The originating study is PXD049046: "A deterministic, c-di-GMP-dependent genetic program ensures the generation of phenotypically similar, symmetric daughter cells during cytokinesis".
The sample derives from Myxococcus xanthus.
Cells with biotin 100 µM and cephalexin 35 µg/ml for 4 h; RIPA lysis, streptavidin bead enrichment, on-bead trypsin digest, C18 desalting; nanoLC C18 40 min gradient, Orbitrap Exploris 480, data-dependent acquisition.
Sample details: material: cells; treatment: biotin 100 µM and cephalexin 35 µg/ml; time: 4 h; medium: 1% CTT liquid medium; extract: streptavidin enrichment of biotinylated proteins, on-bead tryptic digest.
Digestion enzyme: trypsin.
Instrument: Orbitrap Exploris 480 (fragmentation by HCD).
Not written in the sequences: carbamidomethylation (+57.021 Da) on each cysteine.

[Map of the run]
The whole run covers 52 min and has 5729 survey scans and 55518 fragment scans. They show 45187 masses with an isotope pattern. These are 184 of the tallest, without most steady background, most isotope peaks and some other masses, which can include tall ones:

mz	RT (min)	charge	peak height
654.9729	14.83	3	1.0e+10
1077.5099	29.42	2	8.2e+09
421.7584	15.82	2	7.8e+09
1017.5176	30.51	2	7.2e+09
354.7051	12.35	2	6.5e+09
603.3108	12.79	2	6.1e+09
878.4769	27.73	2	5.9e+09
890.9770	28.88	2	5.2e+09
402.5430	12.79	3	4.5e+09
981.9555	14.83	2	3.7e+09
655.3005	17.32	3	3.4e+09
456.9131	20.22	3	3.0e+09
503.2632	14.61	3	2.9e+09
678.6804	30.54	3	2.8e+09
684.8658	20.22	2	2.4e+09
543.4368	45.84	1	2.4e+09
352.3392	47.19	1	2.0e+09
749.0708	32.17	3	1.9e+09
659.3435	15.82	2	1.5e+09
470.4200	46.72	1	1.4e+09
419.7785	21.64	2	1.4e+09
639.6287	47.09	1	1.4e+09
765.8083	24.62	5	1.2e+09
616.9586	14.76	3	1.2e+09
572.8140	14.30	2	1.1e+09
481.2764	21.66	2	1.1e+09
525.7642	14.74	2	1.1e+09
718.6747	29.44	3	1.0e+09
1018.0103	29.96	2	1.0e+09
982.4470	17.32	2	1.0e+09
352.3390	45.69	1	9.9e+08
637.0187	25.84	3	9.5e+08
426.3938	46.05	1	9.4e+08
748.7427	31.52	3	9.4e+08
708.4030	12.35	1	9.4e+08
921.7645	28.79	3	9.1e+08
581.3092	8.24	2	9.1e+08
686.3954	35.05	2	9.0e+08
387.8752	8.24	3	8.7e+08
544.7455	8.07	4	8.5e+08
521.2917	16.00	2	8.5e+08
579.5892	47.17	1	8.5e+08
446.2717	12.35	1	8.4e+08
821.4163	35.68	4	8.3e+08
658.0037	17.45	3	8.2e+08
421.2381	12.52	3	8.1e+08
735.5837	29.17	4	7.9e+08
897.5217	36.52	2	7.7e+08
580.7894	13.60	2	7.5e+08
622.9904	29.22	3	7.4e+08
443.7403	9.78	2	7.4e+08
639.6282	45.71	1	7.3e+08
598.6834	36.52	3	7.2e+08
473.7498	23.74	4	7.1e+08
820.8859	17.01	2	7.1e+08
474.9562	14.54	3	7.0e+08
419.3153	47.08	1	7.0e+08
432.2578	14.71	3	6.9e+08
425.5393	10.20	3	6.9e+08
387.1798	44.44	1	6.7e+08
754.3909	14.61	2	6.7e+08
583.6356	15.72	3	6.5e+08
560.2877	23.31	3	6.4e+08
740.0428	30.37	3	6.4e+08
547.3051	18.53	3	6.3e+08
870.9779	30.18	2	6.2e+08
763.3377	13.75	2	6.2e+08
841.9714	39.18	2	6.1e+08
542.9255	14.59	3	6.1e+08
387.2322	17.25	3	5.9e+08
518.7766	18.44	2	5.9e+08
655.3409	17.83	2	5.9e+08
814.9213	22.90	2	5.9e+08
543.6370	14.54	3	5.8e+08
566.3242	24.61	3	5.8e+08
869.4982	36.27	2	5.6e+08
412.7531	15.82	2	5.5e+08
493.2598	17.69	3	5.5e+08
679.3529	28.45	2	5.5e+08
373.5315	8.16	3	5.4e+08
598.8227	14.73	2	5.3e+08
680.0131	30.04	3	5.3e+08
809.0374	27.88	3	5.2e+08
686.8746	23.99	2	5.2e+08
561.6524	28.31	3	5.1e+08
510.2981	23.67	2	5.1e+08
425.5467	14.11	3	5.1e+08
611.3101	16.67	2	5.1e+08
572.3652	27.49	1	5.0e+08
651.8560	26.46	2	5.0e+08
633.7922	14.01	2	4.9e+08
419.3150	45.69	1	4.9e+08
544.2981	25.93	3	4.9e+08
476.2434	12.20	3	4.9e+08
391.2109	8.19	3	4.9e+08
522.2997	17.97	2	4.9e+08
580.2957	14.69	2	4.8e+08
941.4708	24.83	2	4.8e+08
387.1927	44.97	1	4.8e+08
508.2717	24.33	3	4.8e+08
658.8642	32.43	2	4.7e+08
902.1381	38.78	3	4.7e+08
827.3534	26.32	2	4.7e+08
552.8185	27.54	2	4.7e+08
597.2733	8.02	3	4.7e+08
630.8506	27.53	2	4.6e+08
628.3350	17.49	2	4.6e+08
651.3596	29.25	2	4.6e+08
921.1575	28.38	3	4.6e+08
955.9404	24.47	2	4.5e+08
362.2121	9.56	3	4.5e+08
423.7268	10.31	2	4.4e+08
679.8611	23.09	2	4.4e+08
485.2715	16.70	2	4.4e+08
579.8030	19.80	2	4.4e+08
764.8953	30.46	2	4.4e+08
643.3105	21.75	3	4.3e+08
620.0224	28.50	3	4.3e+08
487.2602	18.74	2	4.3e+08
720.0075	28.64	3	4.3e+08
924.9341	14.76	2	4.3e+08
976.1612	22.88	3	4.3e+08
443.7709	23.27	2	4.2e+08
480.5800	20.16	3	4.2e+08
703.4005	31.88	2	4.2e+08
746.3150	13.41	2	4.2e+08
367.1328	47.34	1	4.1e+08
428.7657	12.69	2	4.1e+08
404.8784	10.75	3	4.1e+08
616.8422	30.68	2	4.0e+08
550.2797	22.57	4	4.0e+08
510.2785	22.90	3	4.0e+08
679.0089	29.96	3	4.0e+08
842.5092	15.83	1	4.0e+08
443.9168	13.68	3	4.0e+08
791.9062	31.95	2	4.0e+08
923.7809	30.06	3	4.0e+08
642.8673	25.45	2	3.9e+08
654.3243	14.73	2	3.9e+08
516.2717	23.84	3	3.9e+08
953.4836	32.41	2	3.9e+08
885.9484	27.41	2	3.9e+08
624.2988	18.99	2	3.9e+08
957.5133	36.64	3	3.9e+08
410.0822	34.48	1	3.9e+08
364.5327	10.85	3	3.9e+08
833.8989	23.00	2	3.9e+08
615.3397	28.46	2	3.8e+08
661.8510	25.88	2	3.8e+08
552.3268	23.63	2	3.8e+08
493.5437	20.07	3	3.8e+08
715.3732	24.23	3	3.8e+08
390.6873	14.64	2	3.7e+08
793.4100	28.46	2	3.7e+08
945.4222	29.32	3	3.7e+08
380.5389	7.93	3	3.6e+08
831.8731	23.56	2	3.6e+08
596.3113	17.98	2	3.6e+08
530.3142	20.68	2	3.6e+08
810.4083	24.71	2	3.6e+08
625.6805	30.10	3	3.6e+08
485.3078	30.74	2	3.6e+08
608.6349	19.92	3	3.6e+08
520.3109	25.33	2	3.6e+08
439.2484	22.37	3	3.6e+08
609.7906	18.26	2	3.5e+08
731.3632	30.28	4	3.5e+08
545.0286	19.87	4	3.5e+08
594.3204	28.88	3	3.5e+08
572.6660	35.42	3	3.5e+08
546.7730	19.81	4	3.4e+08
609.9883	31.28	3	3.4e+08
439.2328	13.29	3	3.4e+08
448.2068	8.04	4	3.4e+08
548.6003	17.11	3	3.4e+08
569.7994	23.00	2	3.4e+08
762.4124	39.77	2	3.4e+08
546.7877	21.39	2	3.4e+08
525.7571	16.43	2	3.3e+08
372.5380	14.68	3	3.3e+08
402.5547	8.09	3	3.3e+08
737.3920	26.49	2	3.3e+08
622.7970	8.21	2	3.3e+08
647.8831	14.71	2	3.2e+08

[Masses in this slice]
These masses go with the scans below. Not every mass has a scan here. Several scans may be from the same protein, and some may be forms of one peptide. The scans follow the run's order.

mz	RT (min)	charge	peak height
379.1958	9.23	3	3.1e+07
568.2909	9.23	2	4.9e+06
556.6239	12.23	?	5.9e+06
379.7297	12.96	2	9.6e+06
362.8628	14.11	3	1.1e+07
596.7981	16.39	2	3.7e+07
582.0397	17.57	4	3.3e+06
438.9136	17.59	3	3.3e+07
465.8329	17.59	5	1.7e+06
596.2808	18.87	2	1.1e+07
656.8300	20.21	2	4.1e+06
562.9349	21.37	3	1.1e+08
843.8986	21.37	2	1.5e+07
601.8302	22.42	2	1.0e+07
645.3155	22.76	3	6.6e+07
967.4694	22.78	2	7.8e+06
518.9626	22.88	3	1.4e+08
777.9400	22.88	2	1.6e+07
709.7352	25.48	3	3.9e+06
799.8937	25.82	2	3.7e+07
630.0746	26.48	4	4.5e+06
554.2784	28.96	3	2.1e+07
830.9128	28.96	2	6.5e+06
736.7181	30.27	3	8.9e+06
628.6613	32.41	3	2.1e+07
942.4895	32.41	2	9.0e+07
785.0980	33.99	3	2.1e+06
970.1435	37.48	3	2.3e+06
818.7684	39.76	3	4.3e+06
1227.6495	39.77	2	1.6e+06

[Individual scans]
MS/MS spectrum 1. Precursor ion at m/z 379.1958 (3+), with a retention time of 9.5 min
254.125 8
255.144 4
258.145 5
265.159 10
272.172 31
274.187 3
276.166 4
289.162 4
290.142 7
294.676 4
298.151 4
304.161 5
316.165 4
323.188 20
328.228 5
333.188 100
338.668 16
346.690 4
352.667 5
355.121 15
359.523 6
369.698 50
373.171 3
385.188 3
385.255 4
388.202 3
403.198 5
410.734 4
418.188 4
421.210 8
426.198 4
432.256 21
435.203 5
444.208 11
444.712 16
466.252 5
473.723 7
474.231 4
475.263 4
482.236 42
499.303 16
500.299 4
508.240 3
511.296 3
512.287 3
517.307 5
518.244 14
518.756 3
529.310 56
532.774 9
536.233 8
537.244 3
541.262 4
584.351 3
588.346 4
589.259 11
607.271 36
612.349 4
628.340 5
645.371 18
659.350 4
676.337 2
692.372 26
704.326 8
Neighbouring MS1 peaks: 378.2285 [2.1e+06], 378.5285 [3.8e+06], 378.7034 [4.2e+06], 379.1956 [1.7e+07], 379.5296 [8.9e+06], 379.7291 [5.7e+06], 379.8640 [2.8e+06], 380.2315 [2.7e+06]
Interpreted peaks:
  276.17 y2
  333.19 y3
  432.26 y4
  529.31 y5
  265.16 y5++
  692.37 y6
  346.69 y6++
  410.73 y7++
  475.26 y8++
  532.77 y9++
  444.21 b4
  607.27 b5
  704.33 b6
  352.67 b6++
  316.17 y3-NH3
  511.30 y5-H2O
  512.29 y5-NH3
  466.25 y8-H2O++
  426.20 b4-H2O
  589.26 b5-H2O
  258.15 int EK
  373.17 int DEK
  403.20 int EKY-H2O
  421.21 int EKY
  536.23 int DEKY
Rank 1: ADEKYPVGTR
Probability correct: 0.99
Protein: Small ribosomal subunit protein bS1 (BHS09_18710, A0A4Y6CGN8)

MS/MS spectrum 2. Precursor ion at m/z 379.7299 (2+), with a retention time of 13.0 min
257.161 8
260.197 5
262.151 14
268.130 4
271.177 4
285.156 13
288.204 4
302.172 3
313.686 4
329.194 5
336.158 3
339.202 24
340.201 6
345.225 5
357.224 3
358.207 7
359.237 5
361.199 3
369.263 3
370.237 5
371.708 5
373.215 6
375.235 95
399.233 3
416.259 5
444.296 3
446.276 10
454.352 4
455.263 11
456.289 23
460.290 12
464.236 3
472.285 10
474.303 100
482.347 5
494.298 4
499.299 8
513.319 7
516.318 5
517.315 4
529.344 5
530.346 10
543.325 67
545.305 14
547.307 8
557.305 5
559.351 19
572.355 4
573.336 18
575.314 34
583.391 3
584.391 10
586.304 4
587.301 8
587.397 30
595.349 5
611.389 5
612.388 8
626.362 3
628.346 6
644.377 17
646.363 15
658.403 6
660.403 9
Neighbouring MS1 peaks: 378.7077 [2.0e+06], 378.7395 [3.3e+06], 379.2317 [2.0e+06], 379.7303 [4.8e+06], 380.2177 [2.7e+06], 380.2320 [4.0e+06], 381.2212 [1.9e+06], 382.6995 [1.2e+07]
Interpreted peaks:
  262.15 y2
  375.24 y3
  474.30 y4
  285.16 b3
  357.22 y3-H2O
  358.21 y3-NH3
  456.29 y4-H2O
  268.13 b3-NH3
  257.16 a3
Rank 1: GNIVLSR
Probability correct: 0.90
Protein: Small ribosomal subunit protein bS1 (BHS09_18710, A0A4Y6CGN8)

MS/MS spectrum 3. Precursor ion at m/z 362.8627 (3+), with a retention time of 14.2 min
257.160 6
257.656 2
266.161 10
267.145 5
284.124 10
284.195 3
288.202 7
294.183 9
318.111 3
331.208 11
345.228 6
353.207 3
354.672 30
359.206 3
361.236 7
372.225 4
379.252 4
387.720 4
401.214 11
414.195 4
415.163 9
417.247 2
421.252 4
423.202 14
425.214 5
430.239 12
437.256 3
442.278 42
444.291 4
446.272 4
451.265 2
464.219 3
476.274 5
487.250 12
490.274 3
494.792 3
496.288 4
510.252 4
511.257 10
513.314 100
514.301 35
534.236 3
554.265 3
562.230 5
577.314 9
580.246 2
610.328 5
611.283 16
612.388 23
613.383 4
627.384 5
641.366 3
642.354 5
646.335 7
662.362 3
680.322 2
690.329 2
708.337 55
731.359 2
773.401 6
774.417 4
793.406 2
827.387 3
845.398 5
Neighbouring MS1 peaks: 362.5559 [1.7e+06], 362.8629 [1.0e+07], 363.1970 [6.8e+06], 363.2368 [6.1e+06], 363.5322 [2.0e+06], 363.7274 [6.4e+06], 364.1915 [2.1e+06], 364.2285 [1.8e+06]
Interpreted peaks:
  294.18 y2
  554.27 y4
  611.28 y5
  708.34 y6
  354.67 y6++
  845.40 y7
  423.20 y7++
  487.25 y8++
  662.36 b6
  793.41 b7
  690.33 y6-H2O
  827.39 y7-H2O
  414.20 y7-H2O++
  361.24 b3-H2O
  284.12 int PGE
  318.11 int GEM
  415.16 int PGEM
  562.23 int PGEMF
Rank 1: IKHPGEMFK
Probability correct: 0.99
Protein: Small ribosomal subunit protein bS1 (BHS09_18710, A0A4Y6CGN8)

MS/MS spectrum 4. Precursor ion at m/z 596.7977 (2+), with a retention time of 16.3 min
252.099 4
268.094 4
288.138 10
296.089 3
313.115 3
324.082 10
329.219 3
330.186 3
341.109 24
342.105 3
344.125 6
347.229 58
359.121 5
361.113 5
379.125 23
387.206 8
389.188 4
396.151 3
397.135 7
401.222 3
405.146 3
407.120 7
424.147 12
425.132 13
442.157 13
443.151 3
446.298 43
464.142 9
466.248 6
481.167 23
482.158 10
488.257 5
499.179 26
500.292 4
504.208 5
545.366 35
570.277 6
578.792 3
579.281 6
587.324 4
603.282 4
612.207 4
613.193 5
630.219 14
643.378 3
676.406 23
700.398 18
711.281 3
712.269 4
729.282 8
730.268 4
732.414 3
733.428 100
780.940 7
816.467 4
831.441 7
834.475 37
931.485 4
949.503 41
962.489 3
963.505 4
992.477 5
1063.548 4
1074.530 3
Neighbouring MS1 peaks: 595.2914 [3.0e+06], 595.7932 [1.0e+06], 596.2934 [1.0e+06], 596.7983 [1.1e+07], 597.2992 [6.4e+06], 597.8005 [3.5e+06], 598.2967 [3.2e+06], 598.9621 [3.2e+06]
Interpreted peaks:
  347.23 y3
  446.30 y4
  545.37 y5
  676.41 y6
  733.43 y7
  834.48 y8
  949.50 y9
  1063.55 y10
  359.12 b3
  329.22 y3-H2O
  816.47 y8-H2O
  931.49 y9-H2O
  466.25 y9-H2O++
  341.11 b3-H2O
  442.16 b4-H2O
  499.18 b5-H2O
  630.22 b6-H2O
  729.28 b7-H2O
  730.27 b7-NH3
  288.14 int GMV
  330.19 int MVV
  387.21 int GMVV
  389.19 int TGMV
  405.15 int DTGM
Rank 1: ENDTGMVVLSK
Probability correct: 0.99
Protein: Small ribosomal subunit protein bS1 (BHS09_18710, A0A4Y6CGN8)

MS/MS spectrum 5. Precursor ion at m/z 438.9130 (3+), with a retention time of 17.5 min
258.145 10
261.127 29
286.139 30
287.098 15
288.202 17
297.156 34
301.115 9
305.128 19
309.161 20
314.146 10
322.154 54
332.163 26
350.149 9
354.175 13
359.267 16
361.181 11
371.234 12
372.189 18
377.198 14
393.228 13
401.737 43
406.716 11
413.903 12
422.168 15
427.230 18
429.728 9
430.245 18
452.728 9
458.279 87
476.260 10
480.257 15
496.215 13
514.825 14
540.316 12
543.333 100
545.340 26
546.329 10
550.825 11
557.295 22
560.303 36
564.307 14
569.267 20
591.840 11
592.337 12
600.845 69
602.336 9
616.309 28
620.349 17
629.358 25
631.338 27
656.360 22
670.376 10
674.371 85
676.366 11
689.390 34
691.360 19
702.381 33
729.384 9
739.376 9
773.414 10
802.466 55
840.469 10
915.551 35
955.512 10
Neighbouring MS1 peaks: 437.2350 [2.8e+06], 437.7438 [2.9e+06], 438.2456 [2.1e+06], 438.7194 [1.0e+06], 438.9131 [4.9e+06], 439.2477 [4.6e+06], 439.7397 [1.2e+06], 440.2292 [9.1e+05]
Interpreted peaks:
  359.27 y3
  674.37 y6
  802.47 y7
  401.74 y7++
  915.55 y8
  458.28 y8++
  514.83 y9++
  543.33 y10++
  600.85 y11++
  629.36 y12++
  287.10 b4
  656.36 y6-H2O
  393.23 y7-NH3++
  591.84 y11-H2O++
  592.34 y11-NH3++
  620.35 y12-H2O++
  258.15 int KE
  286.14 int DGI
Rank 1: GGDGILKEGEIVK
Probability correct: 0.99
Protein: Small ribosomal subunit protein bS1 (BHS09_18710, A0A4Y6CGN8)
Probably co-isolated: LNAQLAAAGENIK, 3+, precursor 438.25. Ions: b4 427.23, b5 540.32, y5 560.30, y6 631.34, y7 702.38, y8 773.41

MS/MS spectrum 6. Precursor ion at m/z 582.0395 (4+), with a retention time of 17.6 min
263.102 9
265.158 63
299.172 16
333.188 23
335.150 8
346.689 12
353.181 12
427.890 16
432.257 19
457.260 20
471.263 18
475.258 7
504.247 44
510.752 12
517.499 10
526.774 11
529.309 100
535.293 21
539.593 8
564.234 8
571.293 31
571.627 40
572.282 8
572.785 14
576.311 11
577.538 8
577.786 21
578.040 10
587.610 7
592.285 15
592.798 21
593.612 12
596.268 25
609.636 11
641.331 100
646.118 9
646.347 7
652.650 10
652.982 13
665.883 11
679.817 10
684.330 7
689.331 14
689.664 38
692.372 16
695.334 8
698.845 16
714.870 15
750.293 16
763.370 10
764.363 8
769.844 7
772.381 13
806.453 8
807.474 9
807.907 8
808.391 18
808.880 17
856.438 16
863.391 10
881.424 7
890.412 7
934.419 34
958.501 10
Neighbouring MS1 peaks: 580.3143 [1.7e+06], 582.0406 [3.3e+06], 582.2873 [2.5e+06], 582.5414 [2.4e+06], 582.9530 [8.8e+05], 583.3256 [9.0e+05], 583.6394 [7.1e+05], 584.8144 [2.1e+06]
Relative to scan 1, the neutral mass is about 1189.56 Da heavier. Recurring here: that scan's y3, y4, y5, y5++, y6, y6++ and y8++.
Interpreted peaks:
  333.19 y3
  432.26 y4
  529.31 y5
  265.16 y5++
  692.37 y6
  346.69 y6++
  475.26 y8++
  646.35 y11++
  714.87 y12++
  807.91 y13++
  856.44 y14++
  571.29 y14+++
  609.64 y15+++
  652.65 y16+++
  695.33 y17+++
  353.18 b3-NH3
  596.27 b5-H2O
  679.82 b11-H2O++
  808.39 b13-H2O++
  808.88 b13-NH3++
  890.41 b14-NH3++
  577.54 precursor-H2O++++
  577.79 precursor-NH3++++
  571.63 y14+++ iso1
  578.04 precursor-NH3++++ iso1
  652.98 y16+++ iso1
Rank 1: QIQEDPWHRADEKYPVGTR
Probability correct: 0.99
Protein: Small ribosomal subunit protein bS1 (BHS09_18710, A0A4Y6CGN8)

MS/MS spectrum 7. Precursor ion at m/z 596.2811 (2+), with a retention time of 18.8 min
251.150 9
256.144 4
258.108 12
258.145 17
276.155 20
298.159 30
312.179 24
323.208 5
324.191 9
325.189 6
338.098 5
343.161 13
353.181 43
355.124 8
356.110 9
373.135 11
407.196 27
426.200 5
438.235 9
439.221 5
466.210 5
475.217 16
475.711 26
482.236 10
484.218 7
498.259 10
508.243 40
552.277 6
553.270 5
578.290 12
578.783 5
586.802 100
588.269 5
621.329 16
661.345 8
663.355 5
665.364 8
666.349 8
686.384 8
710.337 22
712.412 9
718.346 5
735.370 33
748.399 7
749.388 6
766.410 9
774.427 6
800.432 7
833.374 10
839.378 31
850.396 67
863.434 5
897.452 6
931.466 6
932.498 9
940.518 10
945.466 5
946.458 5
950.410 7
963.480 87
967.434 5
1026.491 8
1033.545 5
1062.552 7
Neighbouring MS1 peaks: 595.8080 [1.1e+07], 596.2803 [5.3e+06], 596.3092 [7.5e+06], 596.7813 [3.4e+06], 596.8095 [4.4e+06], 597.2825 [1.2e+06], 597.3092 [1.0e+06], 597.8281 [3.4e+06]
Interpreted peaks:
  312.18 y2
  498.26 y3
  298.16 y4++
  710.34 y5
  839.38 y6
  967.43 y7
  484.22 y7++
  353.18 b3
  578.29 y4-NH3
  950.41 y7-NH3
  475.22 y7-H2O++
  475.71 y7-NH3++
  325.19 a3
  355.12 int QED-H2O
  373.14 int QED
Rank 1: (pyro)-QIQEDPWHR
Probability correct: 0.99
Protein: Small ribosomal subunit protein bS1 (BHS09_18710, A0A4Y6CGN8)
Probably co-isolated: QVLDNLTMEK, 2+, precursor 595.81. Ions: y2 276.16, y3 407.20, y4 508.24, y5 621.33, y6 735.37, y7 850.40, y8 963.48, y9 1062.55

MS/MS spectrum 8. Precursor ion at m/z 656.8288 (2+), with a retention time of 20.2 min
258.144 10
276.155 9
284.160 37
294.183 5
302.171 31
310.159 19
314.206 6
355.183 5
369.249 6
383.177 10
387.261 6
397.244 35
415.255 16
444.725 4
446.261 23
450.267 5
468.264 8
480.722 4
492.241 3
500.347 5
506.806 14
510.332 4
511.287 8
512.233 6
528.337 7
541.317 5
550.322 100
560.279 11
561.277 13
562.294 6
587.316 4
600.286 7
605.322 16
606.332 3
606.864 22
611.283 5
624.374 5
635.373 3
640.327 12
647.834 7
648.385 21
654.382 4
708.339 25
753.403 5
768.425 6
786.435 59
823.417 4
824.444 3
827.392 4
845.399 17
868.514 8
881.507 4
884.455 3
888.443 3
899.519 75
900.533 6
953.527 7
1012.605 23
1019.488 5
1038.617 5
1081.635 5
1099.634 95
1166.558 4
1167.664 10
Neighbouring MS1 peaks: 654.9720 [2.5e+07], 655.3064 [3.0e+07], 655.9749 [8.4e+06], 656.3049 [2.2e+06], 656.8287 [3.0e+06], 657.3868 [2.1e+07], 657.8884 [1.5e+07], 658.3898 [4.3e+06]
Interpreted peaks:
  294.18 y2
  611.28 y5
  708.34 y6
  845.40 y7
  600.29 y8++
  468.26 b2
  605.32 b3
  888.44 b6
  444.73 b6++
  1019.49 b7
  1166.56 b8
  827.39 y7-H2O
  587.32 b3-H2O
  647.83 precursor-H2O++
Rank 1: IK(bio)HPGEMFK
Probability correct: 0.40
Protein: Small ribosomal subunit protein bS1 (BHS09_18710, A0A4Y6CGN8), if the peptide is right

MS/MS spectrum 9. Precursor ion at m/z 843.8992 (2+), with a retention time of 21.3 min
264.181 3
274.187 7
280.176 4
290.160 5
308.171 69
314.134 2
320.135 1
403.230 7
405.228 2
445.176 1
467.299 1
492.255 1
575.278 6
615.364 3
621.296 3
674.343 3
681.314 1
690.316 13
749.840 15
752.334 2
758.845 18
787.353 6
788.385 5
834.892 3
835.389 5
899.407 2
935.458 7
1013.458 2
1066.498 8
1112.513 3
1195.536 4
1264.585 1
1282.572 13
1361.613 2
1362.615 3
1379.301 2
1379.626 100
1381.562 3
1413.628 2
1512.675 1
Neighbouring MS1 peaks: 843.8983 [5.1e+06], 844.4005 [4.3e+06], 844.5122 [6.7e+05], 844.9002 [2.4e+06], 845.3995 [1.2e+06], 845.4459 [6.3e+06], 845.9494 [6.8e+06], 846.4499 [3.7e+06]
Interpreted peaks:
  274.19 y2
  403.23 y3
  575.28 y5
  674.34 y6
  788.39 y7
  935.46 y8
  1066.50 y9
  1195.54 y10
  1282.57 y11
  1379.63 y12
  690.32 y12++
  758.85 y13++
  787.35 y14++
  308.17 b3
  405.23 b4
  492.26 b5
  621.30 b6
  752.33 b7
  899.41 b8
  1013.46 b9
  1112.51 b10
  1512.68 b14
  1361.61 y12-H2O
  681.31 y12-H2O++
  749.84 y13-H2O++
  290.16 b3-H2O
  280.18 a3
  834.89 precursor-H2O++
  835.39 precursor-NH3++
  314.13 int PSE
  445.18 int PSEM
  1362.62 y12-H2O iso1
Rank 1: IGHPSEMFNVGDEVR
Probability correct: 0.99
Protein: Small ribosomal subunit protein bS1 (BHS09_18710, A0A4Y6CGN8)

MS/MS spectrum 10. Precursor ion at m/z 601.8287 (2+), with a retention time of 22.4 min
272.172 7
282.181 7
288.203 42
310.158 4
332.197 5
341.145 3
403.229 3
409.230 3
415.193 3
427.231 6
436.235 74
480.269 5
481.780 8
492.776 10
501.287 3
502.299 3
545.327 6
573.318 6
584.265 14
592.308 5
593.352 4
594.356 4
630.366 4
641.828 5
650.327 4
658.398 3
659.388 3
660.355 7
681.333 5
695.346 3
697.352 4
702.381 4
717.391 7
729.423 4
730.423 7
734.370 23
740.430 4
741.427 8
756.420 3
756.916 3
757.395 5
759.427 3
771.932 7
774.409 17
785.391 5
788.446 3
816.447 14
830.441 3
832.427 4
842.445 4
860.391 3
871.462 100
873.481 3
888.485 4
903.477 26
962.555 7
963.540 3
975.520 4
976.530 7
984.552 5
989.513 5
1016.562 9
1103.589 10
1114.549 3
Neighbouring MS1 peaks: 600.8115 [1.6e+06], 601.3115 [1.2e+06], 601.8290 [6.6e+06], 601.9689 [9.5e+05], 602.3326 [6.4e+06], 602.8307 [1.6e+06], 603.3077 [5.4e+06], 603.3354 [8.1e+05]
Interpreted peaks:
  288.20 y2
  403.23 y3
  502.30 y4
  717.39 y6
  774.41 y7
  871.46 y8
  436.24 y8++
  984.55 y9
  492.78 y9++
  332.20 b3
  427.23 y8-H2O++
  584.27 int PGSQVD
Rank 1: AFLPGSQVDIR
Probability correct: 0.99
Protein: Small ribosomal subunit protein bS1 (BHS09_18710, A0A4Y6CGN8)

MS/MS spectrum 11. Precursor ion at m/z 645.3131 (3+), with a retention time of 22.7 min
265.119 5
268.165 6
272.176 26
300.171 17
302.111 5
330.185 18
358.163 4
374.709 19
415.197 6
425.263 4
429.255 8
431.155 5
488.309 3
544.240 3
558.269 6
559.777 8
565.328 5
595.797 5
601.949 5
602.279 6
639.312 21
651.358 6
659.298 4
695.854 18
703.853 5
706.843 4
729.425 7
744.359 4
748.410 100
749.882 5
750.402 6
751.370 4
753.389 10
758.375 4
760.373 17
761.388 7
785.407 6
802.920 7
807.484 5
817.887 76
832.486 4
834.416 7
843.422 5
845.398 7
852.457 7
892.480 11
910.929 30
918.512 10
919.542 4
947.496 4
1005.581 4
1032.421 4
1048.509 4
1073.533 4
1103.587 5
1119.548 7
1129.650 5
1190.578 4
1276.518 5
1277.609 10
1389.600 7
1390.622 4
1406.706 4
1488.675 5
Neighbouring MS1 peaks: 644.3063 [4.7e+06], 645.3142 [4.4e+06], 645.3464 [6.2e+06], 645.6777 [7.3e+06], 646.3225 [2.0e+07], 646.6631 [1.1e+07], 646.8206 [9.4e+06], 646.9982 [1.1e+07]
Interpreted peaks:
  488.31 y4
  1048.51 y8
  1119.55 y9
  1190.58 y10
  595.80 y10++
  1277.61 y11
  639.31 y11++
  695.85 y12++
  760.37 y13++
  817.89 y14++
  910.93 y15++
  300.17 b2
  415.20 b3
  544.24 b4
  744.36 b6
  751.37 y13-H2O++
  272.18 a2
  358.16 int DEI
  431.16 int WDE
Rank 1: IWDEISAACERDEIVK
Probability correct: 0.99
Protein: Small ribosomal subunit protein bS1 (BHS09_18710, A0A4Y6CGN8)
Probably co-isolated: VMVVVSDTGQGIPPEHLR, 3+, precursor 645.34. Ions: b3 330.19, y3 425.26, b4 429.26, y5 651.36, y6 748.41, y8 918.51, b11 1073.53, y13 1406.71

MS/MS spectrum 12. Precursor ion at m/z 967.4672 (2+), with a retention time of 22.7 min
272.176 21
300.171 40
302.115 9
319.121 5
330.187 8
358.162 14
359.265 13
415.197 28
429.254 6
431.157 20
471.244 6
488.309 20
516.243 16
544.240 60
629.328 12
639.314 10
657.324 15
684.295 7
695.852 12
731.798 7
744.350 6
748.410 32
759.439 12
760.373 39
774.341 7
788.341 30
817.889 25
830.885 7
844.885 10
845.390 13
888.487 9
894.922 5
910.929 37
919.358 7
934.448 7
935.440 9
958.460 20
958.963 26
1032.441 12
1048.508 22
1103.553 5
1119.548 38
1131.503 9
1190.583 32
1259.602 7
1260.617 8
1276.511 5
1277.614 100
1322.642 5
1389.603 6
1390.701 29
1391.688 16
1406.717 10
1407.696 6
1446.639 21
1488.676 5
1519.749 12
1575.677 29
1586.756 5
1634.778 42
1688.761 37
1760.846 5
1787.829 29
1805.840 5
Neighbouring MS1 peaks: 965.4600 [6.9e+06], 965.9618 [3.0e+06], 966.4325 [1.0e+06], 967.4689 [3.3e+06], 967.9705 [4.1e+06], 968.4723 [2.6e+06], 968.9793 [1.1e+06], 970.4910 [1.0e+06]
The same neutral mass as scan 11, in a different charge state and at about the same time. Recurring here: scan 11's y9, y10, y11, y11++, y12++, y13++, y14++ and y15++.
Interpreted peaks:
  359.27 y3
  488.31 y4
  759.44 y6
  888.49 y7
  1048.51 y8
  1119.55 y9
  1190.58 y10
  1277.61 y11
  639.31 y11++
  1390.70 y12
  695.85 y12++
  1519.75 y13
  760.37 y13++
  1634.78 y14
  817.89 y14++
  910.93 y15++
  300.17 b2
  415.20 b3
  544.24 b4
  657.32 b5
  744.35 b6
  1446.64 b12
  1575.68 b13
  788.34 b13++
  1688.76 b14
  844.89 b14++
  1787.83 b15
  516.24 y8-NH3++
  1259.60 y11-H2O
  272.18 a2
  629.33 a5
  958.46 precursor-H2O++
  958.96 precursor-NH3++
  302.12 int WD
  358.16 int DEI
  431.16 int WDE
  845.39 b14++ iso1
Rank 1: IWDEISAACERDEIVK
Probability correct: 0.99
Protein: Small ribosomal subunit protein bS1 (BHS09_18710, A0A4Y6CGN8)

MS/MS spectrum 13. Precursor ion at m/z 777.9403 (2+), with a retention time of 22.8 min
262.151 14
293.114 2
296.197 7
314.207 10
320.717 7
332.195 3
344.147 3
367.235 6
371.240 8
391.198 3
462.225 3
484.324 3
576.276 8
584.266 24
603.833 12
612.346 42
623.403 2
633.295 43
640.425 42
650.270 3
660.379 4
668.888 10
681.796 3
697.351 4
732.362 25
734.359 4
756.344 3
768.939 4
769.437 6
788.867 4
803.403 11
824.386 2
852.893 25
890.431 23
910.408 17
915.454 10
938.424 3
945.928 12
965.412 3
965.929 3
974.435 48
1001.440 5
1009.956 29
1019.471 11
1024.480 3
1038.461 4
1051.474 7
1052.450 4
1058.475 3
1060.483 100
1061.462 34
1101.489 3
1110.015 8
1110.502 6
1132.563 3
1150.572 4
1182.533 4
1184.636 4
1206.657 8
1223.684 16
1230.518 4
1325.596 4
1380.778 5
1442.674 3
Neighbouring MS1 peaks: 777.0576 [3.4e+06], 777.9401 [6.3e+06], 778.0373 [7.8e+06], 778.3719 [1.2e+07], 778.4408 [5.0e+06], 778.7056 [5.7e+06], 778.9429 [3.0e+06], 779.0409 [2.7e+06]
Relative to scan 10, the neutral mass is about 352.22 Da heavier. Recurring here: that scan's b3. Shifted by that mass, divided by the ion's charge: that scan's y2 to 640.43 (y5 here), y8 to 1223.68 (y11 here), y8++ to 612.35 (y11++ here), y9++ to 668.89 (y12++ here).
Interpreted peaks:
  371.24 y3
  640.43 y5
  1223.68 y11
  612.35 y11++
  668.89 y12++
  332.20 b3
  915.45 b9
  1184.64 b11
  623.40 y5-NH3
  1206.66 y11-NH3
  603.83 y11-NH3++
  660.38 y12-NH3++
  768.94 precursor-H2O++
  584.27 int PGSQVD
  769.44 precursor-H2O++ iso1
Rank 1: AFLPGSQVDIRPVR
Probability correct: 0.90
Protein: Small ribosomal subunit protein bS1 (BHS09_18710, A0A4Y6CGN8)

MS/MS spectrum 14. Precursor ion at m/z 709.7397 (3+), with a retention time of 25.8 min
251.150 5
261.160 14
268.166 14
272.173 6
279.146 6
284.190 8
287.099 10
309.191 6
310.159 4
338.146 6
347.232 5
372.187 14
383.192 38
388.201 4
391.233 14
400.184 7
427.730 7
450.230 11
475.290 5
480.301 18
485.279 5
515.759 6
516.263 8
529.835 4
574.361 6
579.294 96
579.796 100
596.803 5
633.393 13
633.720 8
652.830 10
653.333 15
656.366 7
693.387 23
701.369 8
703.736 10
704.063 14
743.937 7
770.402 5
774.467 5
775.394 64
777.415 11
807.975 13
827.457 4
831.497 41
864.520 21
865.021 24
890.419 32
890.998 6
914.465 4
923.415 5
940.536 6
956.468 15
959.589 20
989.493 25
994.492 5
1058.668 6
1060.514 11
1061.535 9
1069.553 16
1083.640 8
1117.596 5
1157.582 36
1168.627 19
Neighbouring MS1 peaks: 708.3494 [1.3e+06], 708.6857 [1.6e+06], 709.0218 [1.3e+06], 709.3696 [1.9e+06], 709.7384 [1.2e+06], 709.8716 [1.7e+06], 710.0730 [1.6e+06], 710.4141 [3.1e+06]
Relative to scan 5, the neutral mass is about 812.48 Da heavier. The peaks in common include that scan's b4. Shifted by that mass, divided by the ion's charge: that scan's y7++ to 807.98 (y15++ here), y8++ to 864.52 (y16++ here).
Interpreted peaks:
  347.23 y3
  475.29 y4
  574.36 y5
  774.47 y7
  831.50 y8
  959.59 y9
  480.30 y9++
  1058.67 y10
  529.84 y10++
  743.94 y14++
  807.98 y15++
  864.52 y16++
  287.10 b4
  400.18 b5
  770.40 b8
  956.47 b10
  1069.55 b11
  1168.63 b12
  891.00 b18++
  940.54 b19++
  372.19 a5
  703.74 precursor-H2O+++
  704.06 precursor-NH3+++
  865.02 y16++ iso1
Rank 1: GGDGILKEGEIVKGTVVQVTK
Probability correct: 0.99
Protein: Small ribosomal subunit protein bS1 (BHS09_18710, A0A4Y6CGN8)

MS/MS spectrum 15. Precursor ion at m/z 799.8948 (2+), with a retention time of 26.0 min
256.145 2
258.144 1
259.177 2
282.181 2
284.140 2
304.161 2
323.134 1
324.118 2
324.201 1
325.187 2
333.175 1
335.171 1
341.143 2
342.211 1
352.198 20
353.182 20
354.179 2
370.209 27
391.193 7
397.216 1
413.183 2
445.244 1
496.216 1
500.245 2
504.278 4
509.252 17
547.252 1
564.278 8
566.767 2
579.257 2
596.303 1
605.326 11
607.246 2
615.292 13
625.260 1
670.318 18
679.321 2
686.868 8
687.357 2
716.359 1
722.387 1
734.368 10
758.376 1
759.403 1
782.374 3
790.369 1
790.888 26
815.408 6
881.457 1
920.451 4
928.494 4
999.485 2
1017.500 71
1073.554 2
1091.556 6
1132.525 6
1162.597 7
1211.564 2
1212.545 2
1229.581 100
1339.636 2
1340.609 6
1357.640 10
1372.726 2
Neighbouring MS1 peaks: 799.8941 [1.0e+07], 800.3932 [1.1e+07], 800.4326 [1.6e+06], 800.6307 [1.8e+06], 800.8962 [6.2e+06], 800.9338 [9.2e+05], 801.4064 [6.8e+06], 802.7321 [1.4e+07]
Interpreted peaks:
  304.16 y2
  391.19 y3
  504.28 y4
  605.33 y5
  734.37 y6
  920.45 y7
  1017.50 y8
  509.25 y8++
  1132.53 y9
  566.77 y9++
  1229.58 y10
  615.29 y10++
  1357.64 y11
  679.32 y11++
  370.21 b3
  716.36 y6-H2O
  999.49 y8-H2O
  500.25 y8-H2O++
  1211.56 y10-H2O
  1212.55 y10-NH3
  1339.64 y11-H2O
  1340.61 y11-NH3
  670.32 y11-H2O++
  352.20 b3-H2O
  353.18 b3-NH3
  564.28 b5-H2O
  342.21 a3
  790.89 precursor-H2O++
  256.15 int PW-CO
  284.14 int PW
  341.14 int QPD
  413.18 int PWE
  496.22 int PDPW
  625.26 int PDPWE
Rank 1: QLQPDPWETLSER
Probability correct: 0.99
Protein: Small ribosomal subunit protein bS1 (BHS09_18710, A0A4Y6CGN8)

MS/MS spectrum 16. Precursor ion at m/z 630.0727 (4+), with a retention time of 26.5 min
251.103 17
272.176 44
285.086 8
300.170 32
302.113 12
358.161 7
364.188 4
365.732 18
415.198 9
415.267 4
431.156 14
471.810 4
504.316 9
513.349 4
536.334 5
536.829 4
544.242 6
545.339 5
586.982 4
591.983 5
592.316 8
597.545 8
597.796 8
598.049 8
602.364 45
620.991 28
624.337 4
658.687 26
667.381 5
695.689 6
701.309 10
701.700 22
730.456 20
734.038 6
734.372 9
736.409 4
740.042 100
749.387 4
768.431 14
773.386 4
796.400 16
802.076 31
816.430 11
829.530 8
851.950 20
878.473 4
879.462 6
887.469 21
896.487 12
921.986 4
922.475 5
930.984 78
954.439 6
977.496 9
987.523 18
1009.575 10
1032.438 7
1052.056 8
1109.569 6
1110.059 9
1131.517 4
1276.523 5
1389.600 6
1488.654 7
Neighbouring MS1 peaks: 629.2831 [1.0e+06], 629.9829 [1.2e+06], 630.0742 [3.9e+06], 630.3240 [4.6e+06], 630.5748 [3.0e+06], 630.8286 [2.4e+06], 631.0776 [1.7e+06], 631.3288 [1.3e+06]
Compared with scan 12, this peptide measures about 583.34 Da heavier. Recurring here: scan 12's b2, b3 and b4. Moved by the same mass, divided by the ion's charge: that scan's y11++ to 930.98 (y17++ here), y12++ to 987.52 (y18++ here), y13++ to 1052.06 (y19++ here), y14++ to 1109.57 (y20++ here).
Interpreted peaks:
  545.34 y5
  602.36 y6
  730.46 y7
  365.73 y7++
  829.53 y8
  415.27 y8++
  471.81 y9++
  536.33 y10++
  736.41 y13++
  816.43 y14++
  851.95 y15++
  887.47 y16++
  591.98 y16+++
  930.98 y17++
  620.99 y17+++
  987.52 y18++
  658.69 y18+++
  1052.06 y19++
  701.70 y19+++
  1109.57 y20++
  740.04 y20+++
  802.08 y21+++
  300.17 b2
  415.20 b3
  544.24 b4
  878.47 y16-H2O++
  921.99 y17-H2O++
  922.48 y17-NH3++
  272.18 a2
  302.11 int WD
  358.16 int DEI
  431.16 int WDE
  592.32 y16+++ iso1
Rank 1: IWDEISAACERDEIVKGTIVGR
Probability correct: 0.99
Protein: Small ribosomal subunit protein bS1 (BHS09_18710, A0A4Y6CGN8)

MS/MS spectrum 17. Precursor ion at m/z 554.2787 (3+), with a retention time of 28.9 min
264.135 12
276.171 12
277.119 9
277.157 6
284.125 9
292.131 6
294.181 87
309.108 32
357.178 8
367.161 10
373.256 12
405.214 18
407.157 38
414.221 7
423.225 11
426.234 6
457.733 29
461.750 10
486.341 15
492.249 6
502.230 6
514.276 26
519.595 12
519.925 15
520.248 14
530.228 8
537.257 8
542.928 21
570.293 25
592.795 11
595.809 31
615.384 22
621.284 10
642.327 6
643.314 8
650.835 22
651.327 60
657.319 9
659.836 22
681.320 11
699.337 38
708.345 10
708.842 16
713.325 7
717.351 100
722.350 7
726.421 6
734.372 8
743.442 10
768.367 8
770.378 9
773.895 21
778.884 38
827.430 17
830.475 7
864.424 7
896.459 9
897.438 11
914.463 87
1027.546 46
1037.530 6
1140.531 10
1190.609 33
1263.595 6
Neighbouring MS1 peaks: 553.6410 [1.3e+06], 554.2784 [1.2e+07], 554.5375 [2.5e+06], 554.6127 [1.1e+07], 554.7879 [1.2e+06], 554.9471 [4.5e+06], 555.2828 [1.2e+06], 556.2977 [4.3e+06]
Interpreted peaks:
  294.18 y2
  423.23 y3
  570.29 y4
  699.34 y5
  827.43 y6
  414.22 y6++
  914.46 y7
  457.73 y7++
  1027.55 y8
  514.28 y8++
  1190.61 y9
  595.81 y9++
  659.84 y10++
  717.35 y11++
  773.90 y12++
  277.16 y2-NH3
  405.21 y3-H2O
  681.32 y5-H2O
  896.46 y7-H2O
  897.44 y7-NH3
  650.84 y10-H2O++
  651.33 y10-NH3++
  708.35 y11-H2O++
  708.84 y11-NH3++
  264.14 int QY-CO
  277.12 int EF
  292.13 int QY
  357.18 int LDQ
  407.16 int DQY
  492.25 int QYIS
Rank 1: NLDQYISKEFEFK
Probability correct: 0.99
Protein: Small ribosomal subunit protein bS1 (BHS09_18710, A0A4Y6CGN8)
Probably co-isolated: KFPHLNANFDEASQELVVR, 4+, precursor 554.29. Ions: b2 276.17, y3 373.26, y4 486.34, y5 615.38, y6 743.44, y7 830.48

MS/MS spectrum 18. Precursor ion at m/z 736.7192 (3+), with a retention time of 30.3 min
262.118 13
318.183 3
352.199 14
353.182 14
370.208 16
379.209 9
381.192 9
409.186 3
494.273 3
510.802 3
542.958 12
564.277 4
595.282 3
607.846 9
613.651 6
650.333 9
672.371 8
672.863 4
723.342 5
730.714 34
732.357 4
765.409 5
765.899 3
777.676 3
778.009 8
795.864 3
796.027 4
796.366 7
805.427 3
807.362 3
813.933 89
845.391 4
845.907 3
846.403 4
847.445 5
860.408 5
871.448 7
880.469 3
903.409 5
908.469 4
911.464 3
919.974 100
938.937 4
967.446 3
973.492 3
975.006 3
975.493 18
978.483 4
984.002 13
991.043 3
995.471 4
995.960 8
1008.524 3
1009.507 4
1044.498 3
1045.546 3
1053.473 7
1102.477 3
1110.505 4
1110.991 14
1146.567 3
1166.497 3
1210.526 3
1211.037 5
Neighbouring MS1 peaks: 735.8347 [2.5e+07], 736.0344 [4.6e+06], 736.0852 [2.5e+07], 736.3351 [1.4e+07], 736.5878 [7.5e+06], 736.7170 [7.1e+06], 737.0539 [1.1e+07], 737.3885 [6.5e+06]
Against scan 15, this peptide measures about 609.36 Da heavier. The peaks in common include scan 15's b3. Moved by the same mass, divided by the ion's charge: that scan's y8++ to 813.93 (y14++ here), y9++ to 871.45 (y15++ here), y10++ to 919.97 (y16++ here), y11++ to 984.00 (y17++ here).
Interpreted peaks:
  607.85 y11++
  672.37 y12++
  765.41 y13++
  813.93 y14++
  871.45 y15++
  919.97 y16++
  613.65 y16+++
  984.00 y17++
  370.21 b3
  805.43 y14-NH3++
  911.46 y16-NH3++
  975.01 y17-H2O++
  975.49 y17-NH3++
  352.20 b3-H2O
  353.18 b3-NH3
  564.28 b5-H2O
  1008.52 b18-H2O++
  730.71 precursor-H2O+++
Rank 1: QLQPDPWETLSERLPVGSR
Probability correct: 0.90
Protein: Small ribosomal subunit protein bS1 (BHS09_18710, A0A4Y6CGN8)
Probably co-isolated: GFGFIAQDDGGADVFCHHTAIQTDGFR, 4+, precursor 735.58. Ions: b3 262.12, y3 379.21, b4 409.19, y5 595.28, y6 723.34

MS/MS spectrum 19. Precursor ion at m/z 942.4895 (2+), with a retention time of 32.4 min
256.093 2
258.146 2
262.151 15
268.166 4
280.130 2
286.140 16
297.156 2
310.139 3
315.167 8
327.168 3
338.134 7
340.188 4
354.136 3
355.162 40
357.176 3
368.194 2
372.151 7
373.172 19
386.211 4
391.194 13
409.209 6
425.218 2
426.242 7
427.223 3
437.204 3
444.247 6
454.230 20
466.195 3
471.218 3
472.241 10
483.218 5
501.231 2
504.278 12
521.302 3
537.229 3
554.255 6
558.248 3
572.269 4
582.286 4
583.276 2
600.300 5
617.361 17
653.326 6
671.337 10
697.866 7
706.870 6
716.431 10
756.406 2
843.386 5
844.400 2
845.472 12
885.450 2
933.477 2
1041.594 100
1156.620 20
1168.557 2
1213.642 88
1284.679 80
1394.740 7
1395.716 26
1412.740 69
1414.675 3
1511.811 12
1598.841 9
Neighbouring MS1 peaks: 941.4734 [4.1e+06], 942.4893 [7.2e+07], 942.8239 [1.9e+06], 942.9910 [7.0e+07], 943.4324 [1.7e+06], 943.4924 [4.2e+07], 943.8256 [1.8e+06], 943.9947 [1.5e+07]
Interpreted peaks:
  262.15 y2
  391.19 y3
  504.28 y4
  617.36 y5
  716.43 y6
  845.47 y7
  1041.59 y9
  521.30 y9++
  1156.62 y10
  1213.64 y11
  1284.68 y12
  1412.74 y13
  706.87 y13++
  1511.81 y14
  756.41 y14++
  1598.84 y15
  286.14 b3
  373.17 b4
  472.24 b5
  600.30 b6
  671.34 b7
  843.39 b9
  1168.56 b12
  1394.74 y13-H2O
  1395.72 y13-NH3
  697.87 y13-H2O++
  355.16 b4-H2O
  454.23 b5-H2O
  582.29 b6-H2O
  583.28 b6-NH3
  653.33 b7-H2O
  258.15 a3
  444.25 a5
  933.48 precursor-H2O++
  297.16 int SVQ-H2O
  315.17 int SVQ
  372.15 int QAGD
Rank 1: GEVSVQAGDPVEVLLESR
Probability correct: 0.99
Protein: Small ribosomal subunit protein bS1 (BHS09_18710, A0A4Y6CGN8)

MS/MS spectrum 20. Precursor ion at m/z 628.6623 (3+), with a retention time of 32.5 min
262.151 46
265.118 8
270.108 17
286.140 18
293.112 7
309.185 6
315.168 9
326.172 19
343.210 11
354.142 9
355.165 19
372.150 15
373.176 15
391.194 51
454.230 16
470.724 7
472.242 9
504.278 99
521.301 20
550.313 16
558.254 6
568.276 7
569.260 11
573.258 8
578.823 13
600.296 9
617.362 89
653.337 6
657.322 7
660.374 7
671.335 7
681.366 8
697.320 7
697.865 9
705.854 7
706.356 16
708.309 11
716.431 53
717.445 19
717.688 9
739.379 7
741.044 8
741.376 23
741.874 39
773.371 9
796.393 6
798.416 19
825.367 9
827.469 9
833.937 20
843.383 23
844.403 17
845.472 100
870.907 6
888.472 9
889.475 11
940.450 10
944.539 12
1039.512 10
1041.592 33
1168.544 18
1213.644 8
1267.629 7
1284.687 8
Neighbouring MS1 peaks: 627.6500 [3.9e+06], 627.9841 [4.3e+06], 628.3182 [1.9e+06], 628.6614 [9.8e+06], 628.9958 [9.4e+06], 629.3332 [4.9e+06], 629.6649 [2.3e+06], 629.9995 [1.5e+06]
Same neutral mass as scan 19, at another charge and at about the same time. Recurring here: that scan's y4, y5, y6, y7, y9, y9++, y11 and y12.
Interpreted peaks:
  262.15 y2
  391.19 y3
  504.28 y4
  617.36 y5
  309.19 y5++
  716.43 y6
  845.47 y7
  944.54 y8
  1041.59 y9
  521.30 y9++
  1213.64 y11
  1284.69 y12
  286.14 b3
  373.18 b4
  472.24 b5
  600.30 b6
  671.34 b7
  843.38 b9
  940.45 b10
  1039.51 b11
  1168.54 b12
  1267.63 b13
  827.47 y7-H2O
  697.87 y13-H2O++
  355.17 b4-H2O
  454.23 b5-H2O
  825.37 b9-H2O
  270.11 int GDP
  315.17 int SVQ
  326.17 int PVE
  372.15 int QAGD
Rank 1: GEVSVQAGDPVEVLLESR
Probability correct: 0.99
Protein: Small ribosomal subunit protein bS1 (BHS09_18710, A0A4Y6CGN8)

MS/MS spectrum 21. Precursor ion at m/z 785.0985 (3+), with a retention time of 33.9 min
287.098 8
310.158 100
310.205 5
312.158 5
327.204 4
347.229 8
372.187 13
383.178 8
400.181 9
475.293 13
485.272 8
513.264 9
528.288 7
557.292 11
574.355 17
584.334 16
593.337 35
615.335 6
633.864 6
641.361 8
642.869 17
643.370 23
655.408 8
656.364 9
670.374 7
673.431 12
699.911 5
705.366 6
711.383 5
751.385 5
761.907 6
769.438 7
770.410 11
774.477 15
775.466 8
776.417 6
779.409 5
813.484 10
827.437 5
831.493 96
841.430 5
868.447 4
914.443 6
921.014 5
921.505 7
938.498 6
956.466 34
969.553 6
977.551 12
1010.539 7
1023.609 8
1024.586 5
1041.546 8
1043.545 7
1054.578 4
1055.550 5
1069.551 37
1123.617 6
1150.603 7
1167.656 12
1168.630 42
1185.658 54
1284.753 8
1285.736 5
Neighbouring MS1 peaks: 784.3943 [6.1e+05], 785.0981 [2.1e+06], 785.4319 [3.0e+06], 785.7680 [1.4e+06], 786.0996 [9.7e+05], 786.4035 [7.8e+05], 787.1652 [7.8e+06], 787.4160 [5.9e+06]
Against scan 14, this peptide measures about 226.08 Da heavier. The peaks in common include that scan's b10, b11, b12, y3, y4, y5, y7 and y8. Moved by the same mass, divided by the ion's charge: scan 14's y9 to 1185.66, y9++ to 593.34, y10 to 1284.75, y10++ to 642.87, y15++ to 921.01.
Interpreted peaks:
  347.23 y3
  475.29 y4
  574.36 y5
  673.43 y6
  774.48 y7
  831.49 y8
  1185.66 y9
  593.34 y9++
  1284.75 y10
  642.87 y10++
  921.01 y15++
  977.55 y16++
  287.10 b4
  400.18 b5
  513.26 b6
  641.36 b7
  770.41 b8
  827.44 b9
  956.47 b10
  1069.55 b11
  1168.63 b12
  761.91 b13++
  655.41 y6-H2O
  813.48 y8-H2O
  1167.66 y9-H2O
  584.33 y9-H2O++
  633.86 y10-H2O++
  1150.60 b12-H2O
  372.19 a5
  485.27 a6
  779.41 precursor-NH3+++
  327.20 int VVQ
  643.37 y10++ iso1
Rank 1: GGDGILKEGEIVK(bio)GTVVQVTK
Probability correct: 0.90
Protein: Small ribosomal subunit protein bS1 (BHS09_18710, A0A4Y6CGN8)

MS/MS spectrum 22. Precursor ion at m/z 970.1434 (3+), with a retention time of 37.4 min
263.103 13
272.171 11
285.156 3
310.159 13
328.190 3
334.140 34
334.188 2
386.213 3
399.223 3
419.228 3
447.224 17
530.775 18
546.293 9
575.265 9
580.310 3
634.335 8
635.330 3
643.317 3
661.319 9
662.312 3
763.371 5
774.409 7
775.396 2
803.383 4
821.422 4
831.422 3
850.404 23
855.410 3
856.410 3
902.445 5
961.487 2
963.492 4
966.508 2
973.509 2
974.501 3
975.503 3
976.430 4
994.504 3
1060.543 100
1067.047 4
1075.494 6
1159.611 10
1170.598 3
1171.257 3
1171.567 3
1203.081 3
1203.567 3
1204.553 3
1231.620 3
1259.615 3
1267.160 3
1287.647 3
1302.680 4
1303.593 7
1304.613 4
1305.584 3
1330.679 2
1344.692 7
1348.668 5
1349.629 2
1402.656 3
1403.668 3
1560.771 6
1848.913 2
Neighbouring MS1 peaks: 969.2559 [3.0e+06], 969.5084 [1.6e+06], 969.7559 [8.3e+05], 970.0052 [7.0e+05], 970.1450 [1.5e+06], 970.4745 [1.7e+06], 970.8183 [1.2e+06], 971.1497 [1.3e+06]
Interpreted peaks:
  272.17 y2
  386.21 y3
  634.34 y5
  763.37 y6
  850.40 y7
  963.49 y8
  1060.54 y9
  530.78 y9++
  1159.61 y10
  580.31 y10++
  1344.69 y12
  1560.77 y14
  1231.62 y20++
  263.10 b2
  334.14 b3
  447.22 b4
  546.29 b5
  661.32 b6
  774.41 b7
  831.42 b8
  994.50 b9
  1348.67 b10
  635.33 y11-H2O++
  643.32 b6-H2O
  1203.08 b20-NH3++
  419.23 a4
  285.16 int GQV
  399.22 int AIVD
  575.27 int GYK(bio)
Rank 1: DFAIVDIGYK(bio)SEGQVPISEFTNPR
Probability correct: 0.90
Protein: Small ribosomal subunit protein bS1 (BHS09_18710, A0A4Y6CGN8)

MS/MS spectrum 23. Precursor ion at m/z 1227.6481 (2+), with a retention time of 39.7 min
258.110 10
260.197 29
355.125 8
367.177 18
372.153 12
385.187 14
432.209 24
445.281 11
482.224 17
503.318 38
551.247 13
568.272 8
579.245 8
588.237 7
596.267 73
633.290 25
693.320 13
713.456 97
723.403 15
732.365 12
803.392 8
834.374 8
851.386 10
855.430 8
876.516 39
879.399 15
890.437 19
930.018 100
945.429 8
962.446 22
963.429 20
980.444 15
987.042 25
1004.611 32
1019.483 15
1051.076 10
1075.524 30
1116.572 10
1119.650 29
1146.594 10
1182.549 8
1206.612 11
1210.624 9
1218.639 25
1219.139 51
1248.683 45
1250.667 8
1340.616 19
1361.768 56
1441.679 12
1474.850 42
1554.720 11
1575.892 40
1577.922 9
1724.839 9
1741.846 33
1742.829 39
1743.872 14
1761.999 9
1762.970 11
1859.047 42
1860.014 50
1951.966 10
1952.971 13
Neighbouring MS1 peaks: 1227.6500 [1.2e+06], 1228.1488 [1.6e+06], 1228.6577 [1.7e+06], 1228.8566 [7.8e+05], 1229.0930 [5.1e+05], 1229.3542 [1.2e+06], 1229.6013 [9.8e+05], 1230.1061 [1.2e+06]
Interpreted peaks:
  260.20 y2
  503.32 y5
  713.46 y7
  876.52 y8
  1004.61 y9
  1119.65 y10
  1248.68 y11
  1361.77 y12
  1474.85 y13
  1575.89 y14
  1859.05 y16
  930.02 y16++
  987.04 y17++
  1051.08 y18++
  482.22 b4
  596.27 b5
  693.32 b6
  879.40 b7
  980.44 b8
  1206.61 b10
  1741.85 b14
  1951.97 b16
  579.25 b5-NH3
  962.45 b8-H2O
  963.43 b8-NH3
  1075.52 b9-H2O
  568.27 a5
  1218.64 precursor-H2O++
  1219.14 precursor-NH3++
  258.11 int EQ
  367.18 int PWT-H2O
  372.15 int EQN
  385.19 int PWT
  1952.97 b16 iso1
Rank 1: (pyro)-QIEQNPWTLLEDKYPIGSVIK
Probability correct: 0.99
Protein: Small ribosomal subunit protein bS1 (BHS09_18710, A0A4Y6CGN8)

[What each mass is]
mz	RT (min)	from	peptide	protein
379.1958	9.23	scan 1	ADEKYPVGTR	Small ribosomal subunit protein bS1 (A0A4Y6CGN8)
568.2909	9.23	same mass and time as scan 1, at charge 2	ADEKYPVGTR	Small ribosomal subunit protein bS1 (A0A4Y6CGN8)
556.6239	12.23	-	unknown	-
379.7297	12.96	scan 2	GNIVLSR	Small ribosomal subunit protein bS1 (A0A4Y6CGN8)
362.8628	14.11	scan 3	IKHPGEMFK	Small ribosomal subunit protein bS1 (A0A4Y6CGN8)
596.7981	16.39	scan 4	ENDTGMVVLSK	Small ribosomal subunit protein bS1 (A0A4Y6CGN8)
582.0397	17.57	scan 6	QIQEDPWHRADEKYPVGTR	Small ribosomal subunit protein bS1 (A0A4Y6CGN8)
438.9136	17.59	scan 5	GGDGILKEGEIVK	Small ribosomal subunit protein bS1 (A0A4Y6CGN8)
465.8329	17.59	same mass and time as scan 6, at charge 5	QIQEDPWHRADEKYPVGTR	Small ribosomal subunit protein bS1 (A0A4Y6CGN8)
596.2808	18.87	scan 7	(pyro)-QIQEDPWHR	Small ribosomal subunit protein bS1 (A0A4Y6CGN8)
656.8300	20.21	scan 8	IK(bio)HPGEMFK (only a guess)	Small ribosomal subunit protein bS1 (A0A4Y6CGN8), if the peptide is right
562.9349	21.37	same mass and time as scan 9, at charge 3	IGHPSEMFNVGDEVR	Small ribosomal subunit protein bS1 (A0A4Y6CGN8)
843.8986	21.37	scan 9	IGHPSEMFNVGDEVR	Small ribosomal subunit protein bS1 (A0A4Y6CGN8)
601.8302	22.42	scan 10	AFLPGSQVDIR	Small ribosomal subunit protein bS1 (A0A4Y6CGN8)
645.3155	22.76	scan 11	IWDEISAACERDEIVK	Small ribosomal subunit protein bS1 (A0A4Y6CGN8)
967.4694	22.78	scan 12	IWDEISAACERDEIVK	Small ribosomal subunit protein bS1 (A0A4Y6CGN8)
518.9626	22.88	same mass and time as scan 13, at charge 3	AFLPGSQVDIRPVR	Small ribosomal subunit protein bS1 (A0A4Y6CGN8)
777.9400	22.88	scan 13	AFLPGSQVDIRPVR	Small ribosomal subunit protein bS1 (A0A4Y6CGN8)
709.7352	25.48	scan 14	GGDGILKEGEIVKGTVVQVTK	Small ribosomal subunit protein bS1 (A0A4Y6CGN8)
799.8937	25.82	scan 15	QLQPDPWETLSER	Small ribosomal subunit protein bS1 (A0A4Y6CGN8)
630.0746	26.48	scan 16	IWDEISAACERDEIVKGTIVGR	Small ribosomal subunit protein bS1 (A0A4Y6CGN8)
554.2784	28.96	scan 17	NLDQYISKEFEFK	Small ribosomal subunit protein bS1 (A0A4Y6CGN8)
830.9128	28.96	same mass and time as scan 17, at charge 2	NLDQYISKEFEFK	Small ribosomal subunit protein bS1 (A0A4Y6CGN8)
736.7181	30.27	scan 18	QLQPDPWETLSERLPVGSR	Small ribosomal subunit protein bS1 (A0A4Y6CGN8)
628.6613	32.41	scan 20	GEVSVQAGDPVEVLLESR	Small ribosomal subunit protein bS1 (A0A4Y6CGN8)
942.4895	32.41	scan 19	GEVSVQAGDPVEVLLESR	Small ribosomal subunit protein bS1 (A0A4Y6CGN8)
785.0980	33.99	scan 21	GGDGILKEGEIVK(bio)GTVVQVTK	Small ribosomal subunit protein bS1 (A0A4Y6CGN8)
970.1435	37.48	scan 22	DFAIVDIGYK(bio)SEGQVPISEFTNPR	Small ribosomal subunit protein bS1 (A0A4Y6CGN8)
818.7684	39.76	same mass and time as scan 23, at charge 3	(pyro)-QIEQNPWTLLEDKYPIGSVIK	Small ribosomal subunit protein bS1 (A0A4Y6CGN8)
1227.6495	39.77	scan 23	(pyro)-QIEQNPWTLLEDKYPIGSVIK	Small ribosomal subunit protein bS1 (A0A4Y6CGN8)

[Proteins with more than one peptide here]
- Scans 1, 2, 3, 4, 5, 6, 7, 9, 10, 11, 12, 13, 14, 15, 16, 17, 18, 19, 20, 21, 22 and 23: 19 peptides of Small ribosomal subunit protein bS1 (BHS09_18710, A0A4Y6CGN8). These scans cover residues 30-103, 111-132, 145-171, 180-186, 244-258, 277-295, 364-384, 418-426 and 451-469 of its 570 residues. Scan 8 may belong here too.